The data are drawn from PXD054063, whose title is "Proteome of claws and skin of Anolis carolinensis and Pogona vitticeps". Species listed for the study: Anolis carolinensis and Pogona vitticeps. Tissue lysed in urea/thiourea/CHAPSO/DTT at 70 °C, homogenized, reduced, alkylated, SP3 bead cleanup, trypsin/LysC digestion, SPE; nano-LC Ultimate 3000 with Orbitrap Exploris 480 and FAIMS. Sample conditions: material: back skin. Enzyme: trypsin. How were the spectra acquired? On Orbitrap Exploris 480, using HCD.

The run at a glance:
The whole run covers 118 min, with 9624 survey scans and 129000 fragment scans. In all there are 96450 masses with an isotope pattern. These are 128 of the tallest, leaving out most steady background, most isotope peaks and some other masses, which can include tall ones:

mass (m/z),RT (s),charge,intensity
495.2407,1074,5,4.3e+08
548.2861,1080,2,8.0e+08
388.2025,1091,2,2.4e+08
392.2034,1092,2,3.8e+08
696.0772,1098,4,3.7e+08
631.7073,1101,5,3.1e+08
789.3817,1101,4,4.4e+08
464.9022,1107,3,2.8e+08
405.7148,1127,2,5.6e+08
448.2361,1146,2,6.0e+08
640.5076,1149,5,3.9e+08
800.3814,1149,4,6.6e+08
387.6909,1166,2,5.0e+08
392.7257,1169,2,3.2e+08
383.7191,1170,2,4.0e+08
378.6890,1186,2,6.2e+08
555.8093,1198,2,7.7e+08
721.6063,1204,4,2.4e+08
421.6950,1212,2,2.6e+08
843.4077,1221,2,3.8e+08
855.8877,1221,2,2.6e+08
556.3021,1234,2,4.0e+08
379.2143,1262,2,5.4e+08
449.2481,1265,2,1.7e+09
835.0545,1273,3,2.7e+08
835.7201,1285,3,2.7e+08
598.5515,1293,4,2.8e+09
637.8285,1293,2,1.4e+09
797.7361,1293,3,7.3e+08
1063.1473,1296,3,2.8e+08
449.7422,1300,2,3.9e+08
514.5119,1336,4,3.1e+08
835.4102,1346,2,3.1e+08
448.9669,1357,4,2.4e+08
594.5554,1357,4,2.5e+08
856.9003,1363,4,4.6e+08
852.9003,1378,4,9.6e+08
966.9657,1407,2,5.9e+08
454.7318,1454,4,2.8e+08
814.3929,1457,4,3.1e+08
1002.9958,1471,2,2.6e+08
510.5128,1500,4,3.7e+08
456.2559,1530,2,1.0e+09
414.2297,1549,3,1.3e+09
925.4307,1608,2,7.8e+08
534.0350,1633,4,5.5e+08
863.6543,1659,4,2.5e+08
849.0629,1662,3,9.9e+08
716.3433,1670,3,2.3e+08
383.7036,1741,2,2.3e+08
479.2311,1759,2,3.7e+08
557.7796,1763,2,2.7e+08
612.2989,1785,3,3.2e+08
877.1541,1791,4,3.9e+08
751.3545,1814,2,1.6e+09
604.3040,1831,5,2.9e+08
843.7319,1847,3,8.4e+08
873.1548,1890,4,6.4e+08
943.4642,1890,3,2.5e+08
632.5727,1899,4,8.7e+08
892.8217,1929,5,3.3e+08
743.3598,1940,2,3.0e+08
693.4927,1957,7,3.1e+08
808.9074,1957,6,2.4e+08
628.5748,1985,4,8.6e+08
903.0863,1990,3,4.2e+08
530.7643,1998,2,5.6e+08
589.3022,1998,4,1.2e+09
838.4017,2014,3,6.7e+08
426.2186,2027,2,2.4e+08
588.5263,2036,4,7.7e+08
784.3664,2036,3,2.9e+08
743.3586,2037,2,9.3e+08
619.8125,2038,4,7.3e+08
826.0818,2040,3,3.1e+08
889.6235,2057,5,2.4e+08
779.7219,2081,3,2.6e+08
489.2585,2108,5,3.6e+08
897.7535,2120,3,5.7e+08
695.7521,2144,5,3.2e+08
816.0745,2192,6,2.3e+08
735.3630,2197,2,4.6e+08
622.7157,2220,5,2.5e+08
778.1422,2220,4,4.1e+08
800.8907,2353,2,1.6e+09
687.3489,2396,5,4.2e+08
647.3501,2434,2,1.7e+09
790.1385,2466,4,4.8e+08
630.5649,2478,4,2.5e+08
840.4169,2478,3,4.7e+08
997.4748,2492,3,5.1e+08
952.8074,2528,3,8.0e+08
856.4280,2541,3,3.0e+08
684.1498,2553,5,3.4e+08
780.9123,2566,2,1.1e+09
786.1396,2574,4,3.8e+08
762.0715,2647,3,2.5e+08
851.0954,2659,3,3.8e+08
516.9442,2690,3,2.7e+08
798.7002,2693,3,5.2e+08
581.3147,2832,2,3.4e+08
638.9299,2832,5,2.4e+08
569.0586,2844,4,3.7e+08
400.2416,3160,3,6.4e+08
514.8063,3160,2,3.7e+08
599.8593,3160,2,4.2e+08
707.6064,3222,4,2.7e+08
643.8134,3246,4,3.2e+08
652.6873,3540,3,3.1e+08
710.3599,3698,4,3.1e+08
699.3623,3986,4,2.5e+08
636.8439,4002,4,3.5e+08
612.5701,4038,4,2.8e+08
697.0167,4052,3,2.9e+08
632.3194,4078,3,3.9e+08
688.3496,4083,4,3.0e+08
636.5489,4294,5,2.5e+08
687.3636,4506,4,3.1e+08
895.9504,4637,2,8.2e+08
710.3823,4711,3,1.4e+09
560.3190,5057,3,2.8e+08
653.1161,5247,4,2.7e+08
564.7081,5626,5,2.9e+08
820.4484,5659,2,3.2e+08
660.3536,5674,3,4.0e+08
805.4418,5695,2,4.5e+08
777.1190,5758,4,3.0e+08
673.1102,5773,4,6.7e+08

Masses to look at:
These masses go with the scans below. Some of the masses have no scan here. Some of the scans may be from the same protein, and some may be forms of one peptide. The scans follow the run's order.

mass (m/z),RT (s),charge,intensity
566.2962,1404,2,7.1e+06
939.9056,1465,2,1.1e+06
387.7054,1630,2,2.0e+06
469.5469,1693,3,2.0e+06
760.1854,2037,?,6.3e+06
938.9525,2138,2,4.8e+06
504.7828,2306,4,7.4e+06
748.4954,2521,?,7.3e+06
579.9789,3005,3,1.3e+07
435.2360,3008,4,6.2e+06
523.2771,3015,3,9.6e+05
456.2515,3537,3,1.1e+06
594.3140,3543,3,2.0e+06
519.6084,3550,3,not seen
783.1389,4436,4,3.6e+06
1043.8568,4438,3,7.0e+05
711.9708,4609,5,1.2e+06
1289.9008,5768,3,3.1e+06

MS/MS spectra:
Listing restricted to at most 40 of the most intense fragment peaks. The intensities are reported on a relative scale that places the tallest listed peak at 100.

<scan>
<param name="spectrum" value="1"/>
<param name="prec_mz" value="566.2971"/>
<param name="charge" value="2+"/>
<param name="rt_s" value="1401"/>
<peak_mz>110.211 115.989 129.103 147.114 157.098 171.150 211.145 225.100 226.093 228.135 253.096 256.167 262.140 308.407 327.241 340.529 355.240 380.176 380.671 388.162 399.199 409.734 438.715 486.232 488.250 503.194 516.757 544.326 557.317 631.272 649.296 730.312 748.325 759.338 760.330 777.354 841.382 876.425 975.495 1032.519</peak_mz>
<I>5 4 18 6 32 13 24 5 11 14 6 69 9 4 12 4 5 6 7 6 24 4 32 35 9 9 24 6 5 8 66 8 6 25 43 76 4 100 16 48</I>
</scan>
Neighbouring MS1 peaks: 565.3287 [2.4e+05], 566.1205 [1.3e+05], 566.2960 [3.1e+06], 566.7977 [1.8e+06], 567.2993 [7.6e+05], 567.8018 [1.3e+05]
Fragment ions:
ion	m/z
y1	147.114
y2	262.140
y3	399.199
y4	486.232
y5	649.296
y6	777.354
y7	876.425
y7^2	438.715
y8	975.495
y8^2	488.250
y9	1032.519
y9^2	516.757
b2	157.098
b3	256.167
y6-H2O	759.338
y6-NH3	760.330
y6-H2O^2	380.176
y6-NH3^2	380.671
a2	129.103
internal SH	225.100
internal VQ	228.135
internal HD	253.096
internal YSH	388.162
Suggested sequence: VGVVQYSHDK (99%)

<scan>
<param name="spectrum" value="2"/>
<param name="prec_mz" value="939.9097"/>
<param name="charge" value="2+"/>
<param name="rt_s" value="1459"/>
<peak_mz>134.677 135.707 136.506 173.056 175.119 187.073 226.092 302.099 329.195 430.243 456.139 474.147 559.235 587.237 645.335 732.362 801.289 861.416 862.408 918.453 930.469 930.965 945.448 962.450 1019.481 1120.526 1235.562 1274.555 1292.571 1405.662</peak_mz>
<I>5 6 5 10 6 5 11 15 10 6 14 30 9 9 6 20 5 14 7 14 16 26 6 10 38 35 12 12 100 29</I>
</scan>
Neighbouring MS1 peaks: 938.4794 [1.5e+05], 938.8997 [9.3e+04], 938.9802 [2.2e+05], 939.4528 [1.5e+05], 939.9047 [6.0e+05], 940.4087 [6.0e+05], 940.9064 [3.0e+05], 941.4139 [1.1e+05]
Fragment ions:
ion	m/z
y1	175.119
y3	329.195
y4	430.243
y6	645.335
y7	732.362
y8	861.416
y9	962.450
y10	1019.481
y11	1120.526
y12	1235.562
y13	1292.571
y14	1405.662
b2	173.056
b5	474.147
b6	587.237
y13-H2O	1274.555
b5-H2O	456.139
a6	559.235
internal GE	187.073
internal DGE	302.099
Suggested sequence: GDDGEIGDTGTESNTTGPR (99%)

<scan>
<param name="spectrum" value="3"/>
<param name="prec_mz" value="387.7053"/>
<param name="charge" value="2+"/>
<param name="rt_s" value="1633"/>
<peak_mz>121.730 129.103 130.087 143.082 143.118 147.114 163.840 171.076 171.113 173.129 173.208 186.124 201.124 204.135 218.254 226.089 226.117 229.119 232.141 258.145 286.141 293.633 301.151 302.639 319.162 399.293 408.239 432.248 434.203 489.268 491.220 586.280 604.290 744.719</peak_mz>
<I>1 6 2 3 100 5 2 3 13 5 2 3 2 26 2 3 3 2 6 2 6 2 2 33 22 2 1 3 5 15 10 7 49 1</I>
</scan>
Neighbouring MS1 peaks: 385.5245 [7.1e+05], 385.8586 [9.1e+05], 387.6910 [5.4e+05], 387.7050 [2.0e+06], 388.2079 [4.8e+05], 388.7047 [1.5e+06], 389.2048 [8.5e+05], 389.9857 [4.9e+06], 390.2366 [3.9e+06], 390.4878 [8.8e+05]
Fragment ions:
ion	m/z
y1	147.114
y2	204.135
y3	319.162
y4	432.248
y5	489.268
y6	604.290
b2	171.113
b3	286.141
y1-H2O	129.103
y1-NH3	130.087
y2-H2O	186.124
y3-H2O	301.151
y6-H2O	586.280
a2	143.118
a3	258.145
internal ID-CO	201.124
internal ID	229.119
Suggested sequence: GIDGIDGK (99%)

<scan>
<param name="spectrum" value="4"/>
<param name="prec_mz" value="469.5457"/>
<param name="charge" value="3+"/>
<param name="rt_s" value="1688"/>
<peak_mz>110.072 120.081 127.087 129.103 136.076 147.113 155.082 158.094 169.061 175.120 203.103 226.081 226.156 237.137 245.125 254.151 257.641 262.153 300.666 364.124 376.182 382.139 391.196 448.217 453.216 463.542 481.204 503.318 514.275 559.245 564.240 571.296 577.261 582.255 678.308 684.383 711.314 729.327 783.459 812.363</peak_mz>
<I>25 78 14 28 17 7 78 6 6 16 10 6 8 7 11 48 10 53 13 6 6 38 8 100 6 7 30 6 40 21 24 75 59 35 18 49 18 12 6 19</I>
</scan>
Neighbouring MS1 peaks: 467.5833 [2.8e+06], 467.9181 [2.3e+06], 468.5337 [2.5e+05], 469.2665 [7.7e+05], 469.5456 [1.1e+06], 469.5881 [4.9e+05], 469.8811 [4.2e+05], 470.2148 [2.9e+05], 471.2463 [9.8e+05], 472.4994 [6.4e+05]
Fragment ions:
ion	m/z
y1	175.120
y2	262.153
y3	391.196
y4	448.217
y5	577.261
y6	678.308
b3	382.139
b4	481.204
b5	582.255
b6	729.327
y1-NH3	158.094
y2-NH3	245.125
y5-H2O	559.245
b3-H2O	364.124
b5-H2O	564.240
b6-H2O	711.314
b7-H2O	812.363
p-H2O^3	463.542
internal HV	237.137
immonium H	110.072
immonium F	120.081
Suggested sequence: DEHVTFTEGESR (99%)

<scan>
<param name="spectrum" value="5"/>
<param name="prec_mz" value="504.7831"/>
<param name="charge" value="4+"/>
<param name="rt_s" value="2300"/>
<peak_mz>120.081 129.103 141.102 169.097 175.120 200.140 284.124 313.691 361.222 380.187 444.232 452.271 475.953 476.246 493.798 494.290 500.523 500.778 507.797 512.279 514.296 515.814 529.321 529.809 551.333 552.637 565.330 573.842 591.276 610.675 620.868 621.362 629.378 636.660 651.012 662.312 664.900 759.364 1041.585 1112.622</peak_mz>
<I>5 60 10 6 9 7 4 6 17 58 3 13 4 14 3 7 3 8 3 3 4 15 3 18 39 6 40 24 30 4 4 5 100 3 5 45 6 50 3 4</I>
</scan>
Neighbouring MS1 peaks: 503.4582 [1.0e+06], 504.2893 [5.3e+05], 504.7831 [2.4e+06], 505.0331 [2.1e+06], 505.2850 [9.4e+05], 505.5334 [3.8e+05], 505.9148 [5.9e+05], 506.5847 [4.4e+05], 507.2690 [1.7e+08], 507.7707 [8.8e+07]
Fragment ions:
ion	m/z
y1	175.120
y3	361.222
y4	476.246
y5	591.276
y6	662.312
y7	759.364
y7^2	380.187
y8^2	444.232
b5^2	313.691
b8^2	494.290
b9^2	529.809
b10^2	565.330
b11^2	629.378
b12^3	452.271
b13^3	475.953
b14^3	514.296
b15^3	552.637
b9-NH3	1041.585
b10-NH3	1112.622
b11-NH3^2	620.868
p-NH3^4	500.523
internal PA-CO	141.102
internal PA	169.097
internal AK	200.140
internal PAD	284.124
immonium F	120.081
p-NH3^4+i	500.778
Suggested sequence: RLAERFLTAAKPADDSVR (99%)

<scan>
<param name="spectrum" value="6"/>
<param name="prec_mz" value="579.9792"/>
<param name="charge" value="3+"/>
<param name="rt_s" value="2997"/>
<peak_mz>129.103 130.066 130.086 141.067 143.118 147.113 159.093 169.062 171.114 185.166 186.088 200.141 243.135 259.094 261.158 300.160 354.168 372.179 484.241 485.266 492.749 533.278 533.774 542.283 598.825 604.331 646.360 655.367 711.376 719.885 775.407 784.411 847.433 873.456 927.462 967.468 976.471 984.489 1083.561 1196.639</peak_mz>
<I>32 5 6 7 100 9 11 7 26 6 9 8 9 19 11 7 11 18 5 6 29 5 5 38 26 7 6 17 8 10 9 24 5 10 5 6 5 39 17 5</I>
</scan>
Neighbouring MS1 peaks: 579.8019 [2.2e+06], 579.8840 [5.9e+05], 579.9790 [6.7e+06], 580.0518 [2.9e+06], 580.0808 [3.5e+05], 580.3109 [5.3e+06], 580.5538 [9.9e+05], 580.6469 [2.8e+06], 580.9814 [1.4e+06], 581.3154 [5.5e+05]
Fragment ions:
ion	m/z
y1	147.113
y2	261.158
y5	646.360
y8	927.462
y9	984.489
y9^2	492.749
y10	1083.561
y11	1196.639
y11^2	598.825
y13^2	719.885
y14^2	784.411
b2	171.114
b3	300.160
b5	542.283
b6	655.367
y1-H2O	129.103
y1-NH3	130.086
y9-NH3	967.468
y9-NH3^2	484.241
y10-H2O^2	533.278
y10-NH3^2	533.774
y13-NH3^2	711.376
y14-H2O^2	775.407
a2	143.118
internal IE	243.135
internal EE	259.094
internal IEE-H2O	354.168
internal IEE	372.179
internal IEEL	485.266
Suggested sequence: GIEELLVGGSHQKENK (99%)

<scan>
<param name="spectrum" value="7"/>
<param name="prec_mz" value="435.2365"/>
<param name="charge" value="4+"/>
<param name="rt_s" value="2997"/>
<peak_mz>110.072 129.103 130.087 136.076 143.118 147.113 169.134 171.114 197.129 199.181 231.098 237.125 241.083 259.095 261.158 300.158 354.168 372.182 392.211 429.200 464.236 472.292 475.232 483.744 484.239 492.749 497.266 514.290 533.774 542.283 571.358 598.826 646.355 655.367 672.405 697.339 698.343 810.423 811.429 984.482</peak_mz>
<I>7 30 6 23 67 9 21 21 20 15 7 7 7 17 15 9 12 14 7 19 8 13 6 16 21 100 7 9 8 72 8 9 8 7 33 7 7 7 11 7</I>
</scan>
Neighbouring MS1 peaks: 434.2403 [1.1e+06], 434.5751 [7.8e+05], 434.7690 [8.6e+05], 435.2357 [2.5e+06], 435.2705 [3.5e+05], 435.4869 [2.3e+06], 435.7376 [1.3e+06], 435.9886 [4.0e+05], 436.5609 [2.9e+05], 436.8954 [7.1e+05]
Same neutral mass as scan 6, in a different charge state and at about the same time. Shared peaks include scan 6's b5, b6, y1, y2, y5, y9, y9^2 and y11^2.
Fragment ions:
ion	m/z
y1	147.113
y2	261.158
y5	646.355
y6^2	392.211
y8^2	464.236
y9	984.482
y9^2	492.749
y11^2	598.826
b2	171.114
b3	300.158
b4	429.200
b5	542.283
b6	655.367
y1-H2O	129.103
y1-NH3	130.087
y9-H2O^2	483.744
y9-NH3^2	484.239
y10-NH3^2	533.774
a2	143.118
a5	514.290
internal EE-CO	231.098
internal EE-H2O	241.083
internal EE	259.095
immonium H	110.072
Suggested sequence: GIEELLVGGSHQKENK (99%)

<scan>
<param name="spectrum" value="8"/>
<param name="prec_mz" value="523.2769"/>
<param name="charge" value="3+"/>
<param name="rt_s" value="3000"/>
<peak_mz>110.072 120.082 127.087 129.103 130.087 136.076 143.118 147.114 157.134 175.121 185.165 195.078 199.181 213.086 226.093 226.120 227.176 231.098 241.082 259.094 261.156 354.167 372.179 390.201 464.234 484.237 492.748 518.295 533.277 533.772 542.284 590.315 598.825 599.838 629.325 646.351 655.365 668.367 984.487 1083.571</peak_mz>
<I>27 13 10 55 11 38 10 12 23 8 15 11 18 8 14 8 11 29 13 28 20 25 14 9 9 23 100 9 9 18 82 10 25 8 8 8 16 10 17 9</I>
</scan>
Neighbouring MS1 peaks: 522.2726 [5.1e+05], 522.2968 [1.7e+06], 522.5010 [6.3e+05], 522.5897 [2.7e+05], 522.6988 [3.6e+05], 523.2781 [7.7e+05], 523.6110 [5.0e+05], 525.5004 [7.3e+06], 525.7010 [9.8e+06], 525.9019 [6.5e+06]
Against scan 6, the neutral mass is about 170.11 Da lighter. Recurring here: scan 6's y1, y2, y5, y9, y9^2, y10 and y11^2. Moved by the same mass: scan 6's b5 to 372.179 (b3 here).
Fragment ions:
ion	m/z
y1	147.114
y2	261.156
y3	390.201
y4	518.295
y5	646.351
y8^2	464.234
y9	984.487
y9^2	492.748
y10	1083.571
y10^2	542.284
y11^2	598.825
y12^2	655.365
b2	259.094
b3	372.179
y1-H2O	129.103
y1-NH3	130.087
y5-NH3	629.325
y9-NH3^2	484.237
y10-H2O^2	533.277
y10-NH3^2	533.772
y11-NH3^2	590.315
b2-H2O	241.082
b3-H2O	354.167
a2	231.098
internal LL-CO	199.181
internal LL	227.176
immonium H	110.072
Suggested sequence: EELLVGGSHQKENK (99%)

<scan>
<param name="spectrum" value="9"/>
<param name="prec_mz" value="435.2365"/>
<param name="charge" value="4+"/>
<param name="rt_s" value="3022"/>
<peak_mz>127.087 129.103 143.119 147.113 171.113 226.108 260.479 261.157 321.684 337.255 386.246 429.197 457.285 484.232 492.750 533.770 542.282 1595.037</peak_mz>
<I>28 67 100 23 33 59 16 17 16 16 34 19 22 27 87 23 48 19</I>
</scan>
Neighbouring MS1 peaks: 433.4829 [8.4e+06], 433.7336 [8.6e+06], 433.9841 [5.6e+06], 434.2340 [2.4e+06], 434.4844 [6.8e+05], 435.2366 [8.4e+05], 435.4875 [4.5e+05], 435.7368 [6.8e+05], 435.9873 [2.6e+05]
The same precursor as scan 7 and at about the same time. Shared peaks include scan 7's b2, b4, b5, y1, y2 and y9^2.
Fragment ions:
ion	m/z
y1	147.113
y2	261.157
y9^2	492.750
b2	171.113
b4	429.197
b5	542.282
y1-H2O	129.103
y9-NH3^2	484.232
y10-NH3^2	533.770
a2	143.119
Suggested sequence: GIEELLVGGSHQKENK (90%)

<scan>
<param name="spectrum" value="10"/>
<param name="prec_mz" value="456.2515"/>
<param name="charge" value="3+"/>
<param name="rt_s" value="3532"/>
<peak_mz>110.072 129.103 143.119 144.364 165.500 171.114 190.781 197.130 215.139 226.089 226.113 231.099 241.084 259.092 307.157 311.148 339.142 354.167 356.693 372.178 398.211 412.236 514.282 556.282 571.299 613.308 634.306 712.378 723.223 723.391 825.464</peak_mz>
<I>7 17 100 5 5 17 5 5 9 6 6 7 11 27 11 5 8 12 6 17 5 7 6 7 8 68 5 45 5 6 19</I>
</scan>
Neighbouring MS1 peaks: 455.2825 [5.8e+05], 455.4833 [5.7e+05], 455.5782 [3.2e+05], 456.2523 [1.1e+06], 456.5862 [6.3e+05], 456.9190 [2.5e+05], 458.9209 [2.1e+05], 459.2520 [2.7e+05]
Relative to scan 6, the neutral mass is about 371.18 Da lighter. The peaks in common include that scan's b2. Moved by the same mass, divided by the ion's charge: scan 6's y8 to 556.282 (y5 here), y9 to 613.308 (y6 here), y9^2 to 307.157 (y6^2 here), y10 to 712.378 (y7 here), y11 to 825.464 (y8 here).
Fragment ions:
ion	m/z
y3	412.236
y5	556.282
y6	613.308
y6^2	307.157
y7	712.378
y7^2	356.693
y8	825.464
b2	171.114
y1-H2O	129.103
a2	143.119
internal EE-CO	231.099
internal EE-H2O	241.084
internal EE	259.092
internal GGSH	339.142
internal IEE-H2O	354.167
internal IEE	372.178
immonium H	110.072
Suggested sequence: GIEELLVGGSHQK (99%)

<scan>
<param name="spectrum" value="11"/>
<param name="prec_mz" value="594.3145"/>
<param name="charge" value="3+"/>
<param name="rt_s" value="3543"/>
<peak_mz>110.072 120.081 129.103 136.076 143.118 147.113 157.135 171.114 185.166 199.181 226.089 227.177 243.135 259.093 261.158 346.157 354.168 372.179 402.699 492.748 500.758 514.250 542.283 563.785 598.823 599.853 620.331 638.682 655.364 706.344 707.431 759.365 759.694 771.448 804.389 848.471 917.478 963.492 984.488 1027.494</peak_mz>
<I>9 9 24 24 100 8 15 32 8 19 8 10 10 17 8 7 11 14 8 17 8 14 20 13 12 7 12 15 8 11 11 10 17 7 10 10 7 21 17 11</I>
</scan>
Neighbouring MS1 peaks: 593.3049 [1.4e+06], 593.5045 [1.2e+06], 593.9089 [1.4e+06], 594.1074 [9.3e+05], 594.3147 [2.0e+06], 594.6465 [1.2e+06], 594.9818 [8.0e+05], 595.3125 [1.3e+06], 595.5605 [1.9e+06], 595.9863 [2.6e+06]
Fragment ions:
ion	m/z
y1	147.113
y2	261.158
y9	1027.494
y9^2	514.250
y10^2	563.785
y11^2	620.331
b2	171.114
b5	542.283
b6	655.364
y1-H2O	129.103
a2	143.118
internal IEE-H2O	354.168
internal IEE	372.179
immonium H	110.072
Suggested sequence: GIEELLVGGSHQK(carb)ENK (35%); else something unlisted (65%)

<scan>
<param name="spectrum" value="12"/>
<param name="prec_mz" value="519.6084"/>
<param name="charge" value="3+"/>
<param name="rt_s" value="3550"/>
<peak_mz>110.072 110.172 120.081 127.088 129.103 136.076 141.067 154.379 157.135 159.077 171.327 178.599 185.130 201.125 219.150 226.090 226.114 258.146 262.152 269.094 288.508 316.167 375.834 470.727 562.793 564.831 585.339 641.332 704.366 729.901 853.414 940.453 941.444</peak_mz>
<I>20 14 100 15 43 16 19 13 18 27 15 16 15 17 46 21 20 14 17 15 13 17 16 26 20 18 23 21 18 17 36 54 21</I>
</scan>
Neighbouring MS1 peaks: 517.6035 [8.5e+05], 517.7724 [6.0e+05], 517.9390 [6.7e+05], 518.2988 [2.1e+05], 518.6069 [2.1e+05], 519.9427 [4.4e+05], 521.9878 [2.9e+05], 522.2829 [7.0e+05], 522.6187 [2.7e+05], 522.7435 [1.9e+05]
Fragment ions:
ion	m/z
y2	262.152
y5	641.332
y7	853.414
y8	940.453
y8^2	470.727
y10^2	562.793
b3-H2O	316.167
a2	219.150
internal AI-CO	157.135
internal AI	185.130
internal IS	201.125
internal SVA	258.146
immonium H	110.072
immonium F	120.081
Suggested sequence: VFSVAISPDHLESR (85%); else something unlisted (15%)

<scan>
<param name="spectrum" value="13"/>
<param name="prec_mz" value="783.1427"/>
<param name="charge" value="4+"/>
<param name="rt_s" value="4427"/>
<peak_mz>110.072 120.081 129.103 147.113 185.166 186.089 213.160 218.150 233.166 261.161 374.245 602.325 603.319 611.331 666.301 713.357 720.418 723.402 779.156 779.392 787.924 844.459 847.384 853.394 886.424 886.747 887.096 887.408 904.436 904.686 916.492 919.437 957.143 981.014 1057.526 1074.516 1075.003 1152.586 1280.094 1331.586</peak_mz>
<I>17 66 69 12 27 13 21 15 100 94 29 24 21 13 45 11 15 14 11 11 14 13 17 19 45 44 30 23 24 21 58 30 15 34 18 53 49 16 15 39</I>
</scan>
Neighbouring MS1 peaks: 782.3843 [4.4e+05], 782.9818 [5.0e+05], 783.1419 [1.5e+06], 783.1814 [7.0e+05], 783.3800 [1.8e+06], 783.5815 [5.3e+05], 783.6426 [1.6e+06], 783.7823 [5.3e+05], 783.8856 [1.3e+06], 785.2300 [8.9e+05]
Fragment ions:
ion	m/z
y1	147.113
y2	218.150
y6	603.319
y8	847.384
y11	1074.516
y13	1331.586
y13^2	666.301
y24^3	853.394
y25^3	886.424
y26^3	919.437
y27^3	957.143
b2	261.161
b3	374.245
y1-H2O	129.103
a2	233.166
internal IV-CO	185.166
internal AN	186.089
internal IV	213.160
immonium H	110.072
immonium F	120.081
Suggested sequence: FLIVVTDGHPLEGYKEPC(cam)GGLEDAANEAK (90%)

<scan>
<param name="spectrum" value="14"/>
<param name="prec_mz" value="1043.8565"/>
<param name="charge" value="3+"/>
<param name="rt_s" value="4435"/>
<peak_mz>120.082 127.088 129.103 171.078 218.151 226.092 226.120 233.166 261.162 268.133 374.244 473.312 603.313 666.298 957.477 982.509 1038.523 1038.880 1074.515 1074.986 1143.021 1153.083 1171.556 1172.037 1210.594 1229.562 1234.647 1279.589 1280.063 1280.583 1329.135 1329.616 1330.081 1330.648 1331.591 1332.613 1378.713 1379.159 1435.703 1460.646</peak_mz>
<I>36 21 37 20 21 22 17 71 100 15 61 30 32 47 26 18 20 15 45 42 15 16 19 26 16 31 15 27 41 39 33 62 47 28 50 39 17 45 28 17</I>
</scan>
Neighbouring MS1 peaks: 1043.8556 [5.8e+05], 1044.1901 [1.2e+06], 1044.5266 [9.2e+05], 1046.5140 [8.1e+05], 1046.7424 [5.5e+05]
The same neutral mass as scan 13, at another charge and at about the same time. The peaks in common include that scan's b2, b3, y2, y6, y11, y13 and y13^2.
Fragment ions:
ion	m/z
y2	218.151
y6	603.313
y11	1074.515
y13	1331.591
y13^2	666.298
y14	1460.646
y21^2	1143.021
y22^2	1171.556
y24^2	1279.589
y25^2	1329.135
b2	261.162
b3	374.244
b4	473.312
b13	1378.713
y1-H2O	129.103
a2	233.166
immonium F	120.082
Suggested sequence: FLIVVTDGHPLEGYKEPC(cam)GGLEDAANEAK (90%)

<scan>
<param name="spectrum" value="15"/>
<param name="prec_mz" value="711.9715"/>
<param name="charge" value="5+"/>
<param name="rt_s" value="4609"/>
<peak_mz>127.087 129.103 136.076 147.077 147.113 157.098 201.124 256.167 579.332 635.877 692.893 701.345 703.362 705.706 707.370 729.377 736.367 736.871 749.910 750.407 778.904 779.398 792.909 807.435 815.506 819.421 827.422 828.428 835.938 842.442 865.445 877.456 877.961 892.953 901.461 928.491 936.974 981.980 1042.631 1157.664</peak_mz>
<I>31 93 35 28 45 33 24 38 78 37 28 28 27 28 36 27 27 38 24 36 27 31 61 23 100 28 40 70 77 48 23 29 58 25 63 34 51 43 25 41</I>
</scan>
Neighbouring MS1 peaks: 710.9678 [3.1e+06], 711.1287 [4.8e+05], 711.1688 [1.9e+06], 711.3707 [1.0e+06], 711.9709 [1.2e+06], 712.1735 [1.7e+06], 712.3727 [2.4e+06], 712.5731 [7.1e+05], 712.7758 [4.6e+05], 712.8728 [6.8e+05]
Against scan 1, the neutral mass is about 2424.24 Da heavier. Recurring here: that scan's b2, b3 and y1.
Fragment ions:
ion	m/z
y1	147.113
y8	815.506
y10	1042.631
y11	1157.664
y11^2	579.332
y12^2	635.877
y13^2	692.893
y14^2	749.910
y15^2	807.435
y16^2	835.938
y17^2	901.461
y18^2	936.974
b2	157.098
b3	256.167
b13^2	736.367
b14^2	792.909
b15^2	842.442
b16^2	877.961
y16-NH3^2	827.422
y17-NH3^2	892.953
a2	129.103
immonium Y	136.076
b13^2+i	736.871
y14^2+i	750.407
Suggested sequence: VGVVQYSHDKTQELVAMGDNNIDNIGALKEAVK (90%)

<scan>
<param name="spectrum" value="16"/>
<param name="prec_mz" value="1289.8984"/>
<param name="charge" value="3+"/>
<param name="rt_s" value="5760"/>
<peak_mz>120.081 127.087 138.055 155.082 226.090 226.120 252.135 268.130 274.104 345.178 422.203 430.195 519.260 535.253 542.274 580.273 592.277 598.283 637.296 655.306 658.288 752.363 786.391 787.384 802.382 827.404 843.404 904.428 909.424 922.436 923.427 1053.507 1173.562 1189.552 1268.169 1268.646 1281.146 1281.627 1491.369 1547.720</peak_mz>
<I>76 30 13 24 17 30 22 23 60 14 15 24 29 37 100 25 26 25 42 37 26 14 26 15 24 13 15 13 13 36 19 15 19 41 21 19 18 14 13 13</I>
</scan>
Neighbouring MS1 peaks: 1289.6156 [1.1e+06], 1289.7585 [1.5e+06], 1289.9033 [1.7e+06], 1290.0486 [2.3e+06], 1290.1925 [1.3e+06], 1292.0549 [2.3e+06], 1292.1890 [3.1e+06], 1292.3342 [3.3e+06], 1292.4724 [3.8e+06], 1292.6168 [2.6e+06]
Fragment ions: -
Suggested sequence: unidentified

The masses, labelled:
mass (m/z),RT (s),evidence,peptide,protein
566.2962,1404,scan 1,VGVVQYSHDK,Collagen alpha-1(VI) chain (A0A6J0VGY4)
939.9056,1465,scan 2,GDDGEIGDTGTESNTTGPR,Collagen alpha-1(VI) chain (A0A6J0VGY4)
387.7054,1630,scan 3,GIDGIDGK,Collagen alpha-1(VI) chain (A0A6J0VGY4)
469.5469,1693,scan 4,DEHVTFTEGESR,Collagen alpha-1(VI) chain (A0A6J0VGY4)
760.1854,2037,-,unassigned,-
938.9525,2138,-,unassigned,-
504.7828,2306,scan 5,RLAERFLTAAKPADDSVR,Collagen alpha-1(VI) chain (A0A6J0VGY4)
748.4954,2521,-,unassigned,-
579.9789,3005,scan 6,GIEELLVGGSHQKENK,Collagen alpha-1(VI) chain (A0A6J0VGY4)
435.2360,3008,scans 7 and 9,GIEELLVGGSHQKENK,Collagen alpha-1(VI) chain (A0A6J0VGY4)
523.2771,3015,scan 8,EELLVGGSHQKENK,Collagen alpha-1(VI) chain (A0A6J0VGY4)
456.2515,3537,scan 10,GIEELLVGGSHQK,Collagen alpha-1(VI) chain (A0A6J0VGY4)
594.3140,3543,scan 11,GIEELLVGGSHQK(carb)ENK (only a guess),"Collagen alpha-1(VI) chain (A0A6J0VGY4), if the peptide is right"
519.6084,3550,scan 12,VFSVAISPDHLESR,Collagen alpha-1(VI) chain (A0A6J0VGY4)
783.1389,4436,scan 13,FLIVVTDGHPLEGYKEPC(cam)GGLEDAANEAK,Collagen alpha-1(VI) chain (A0A6J0VGY4)
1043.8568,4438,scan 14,FLIVVTDGHPLEGYKEPC(cam)GGLEDAANEAK,Collagen alpha-1(VI) chain (A0A6J0VGY4)
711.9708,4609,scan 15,VGVVQYSHDKTQELVAMGDNNIDNIGALKEAVK,Collagen alpha-1(VI) chain (A0A6J0VGY4)
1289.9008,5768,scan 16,unassigned,-

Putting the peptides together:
- Scans 1, 2, 3, 4, 5, 6, 7, 8, 9, 10, 12, 13, 14 and 15: 11 peptides of Collagen alpha-1(VI) chain (LOC110091157, A0A6J0VGY4). These scans cover residues 140-184, 190-203, 327-334, 548-566, 649-693 and 847-864 of its 1017 residues. Scan 11 may belong here too.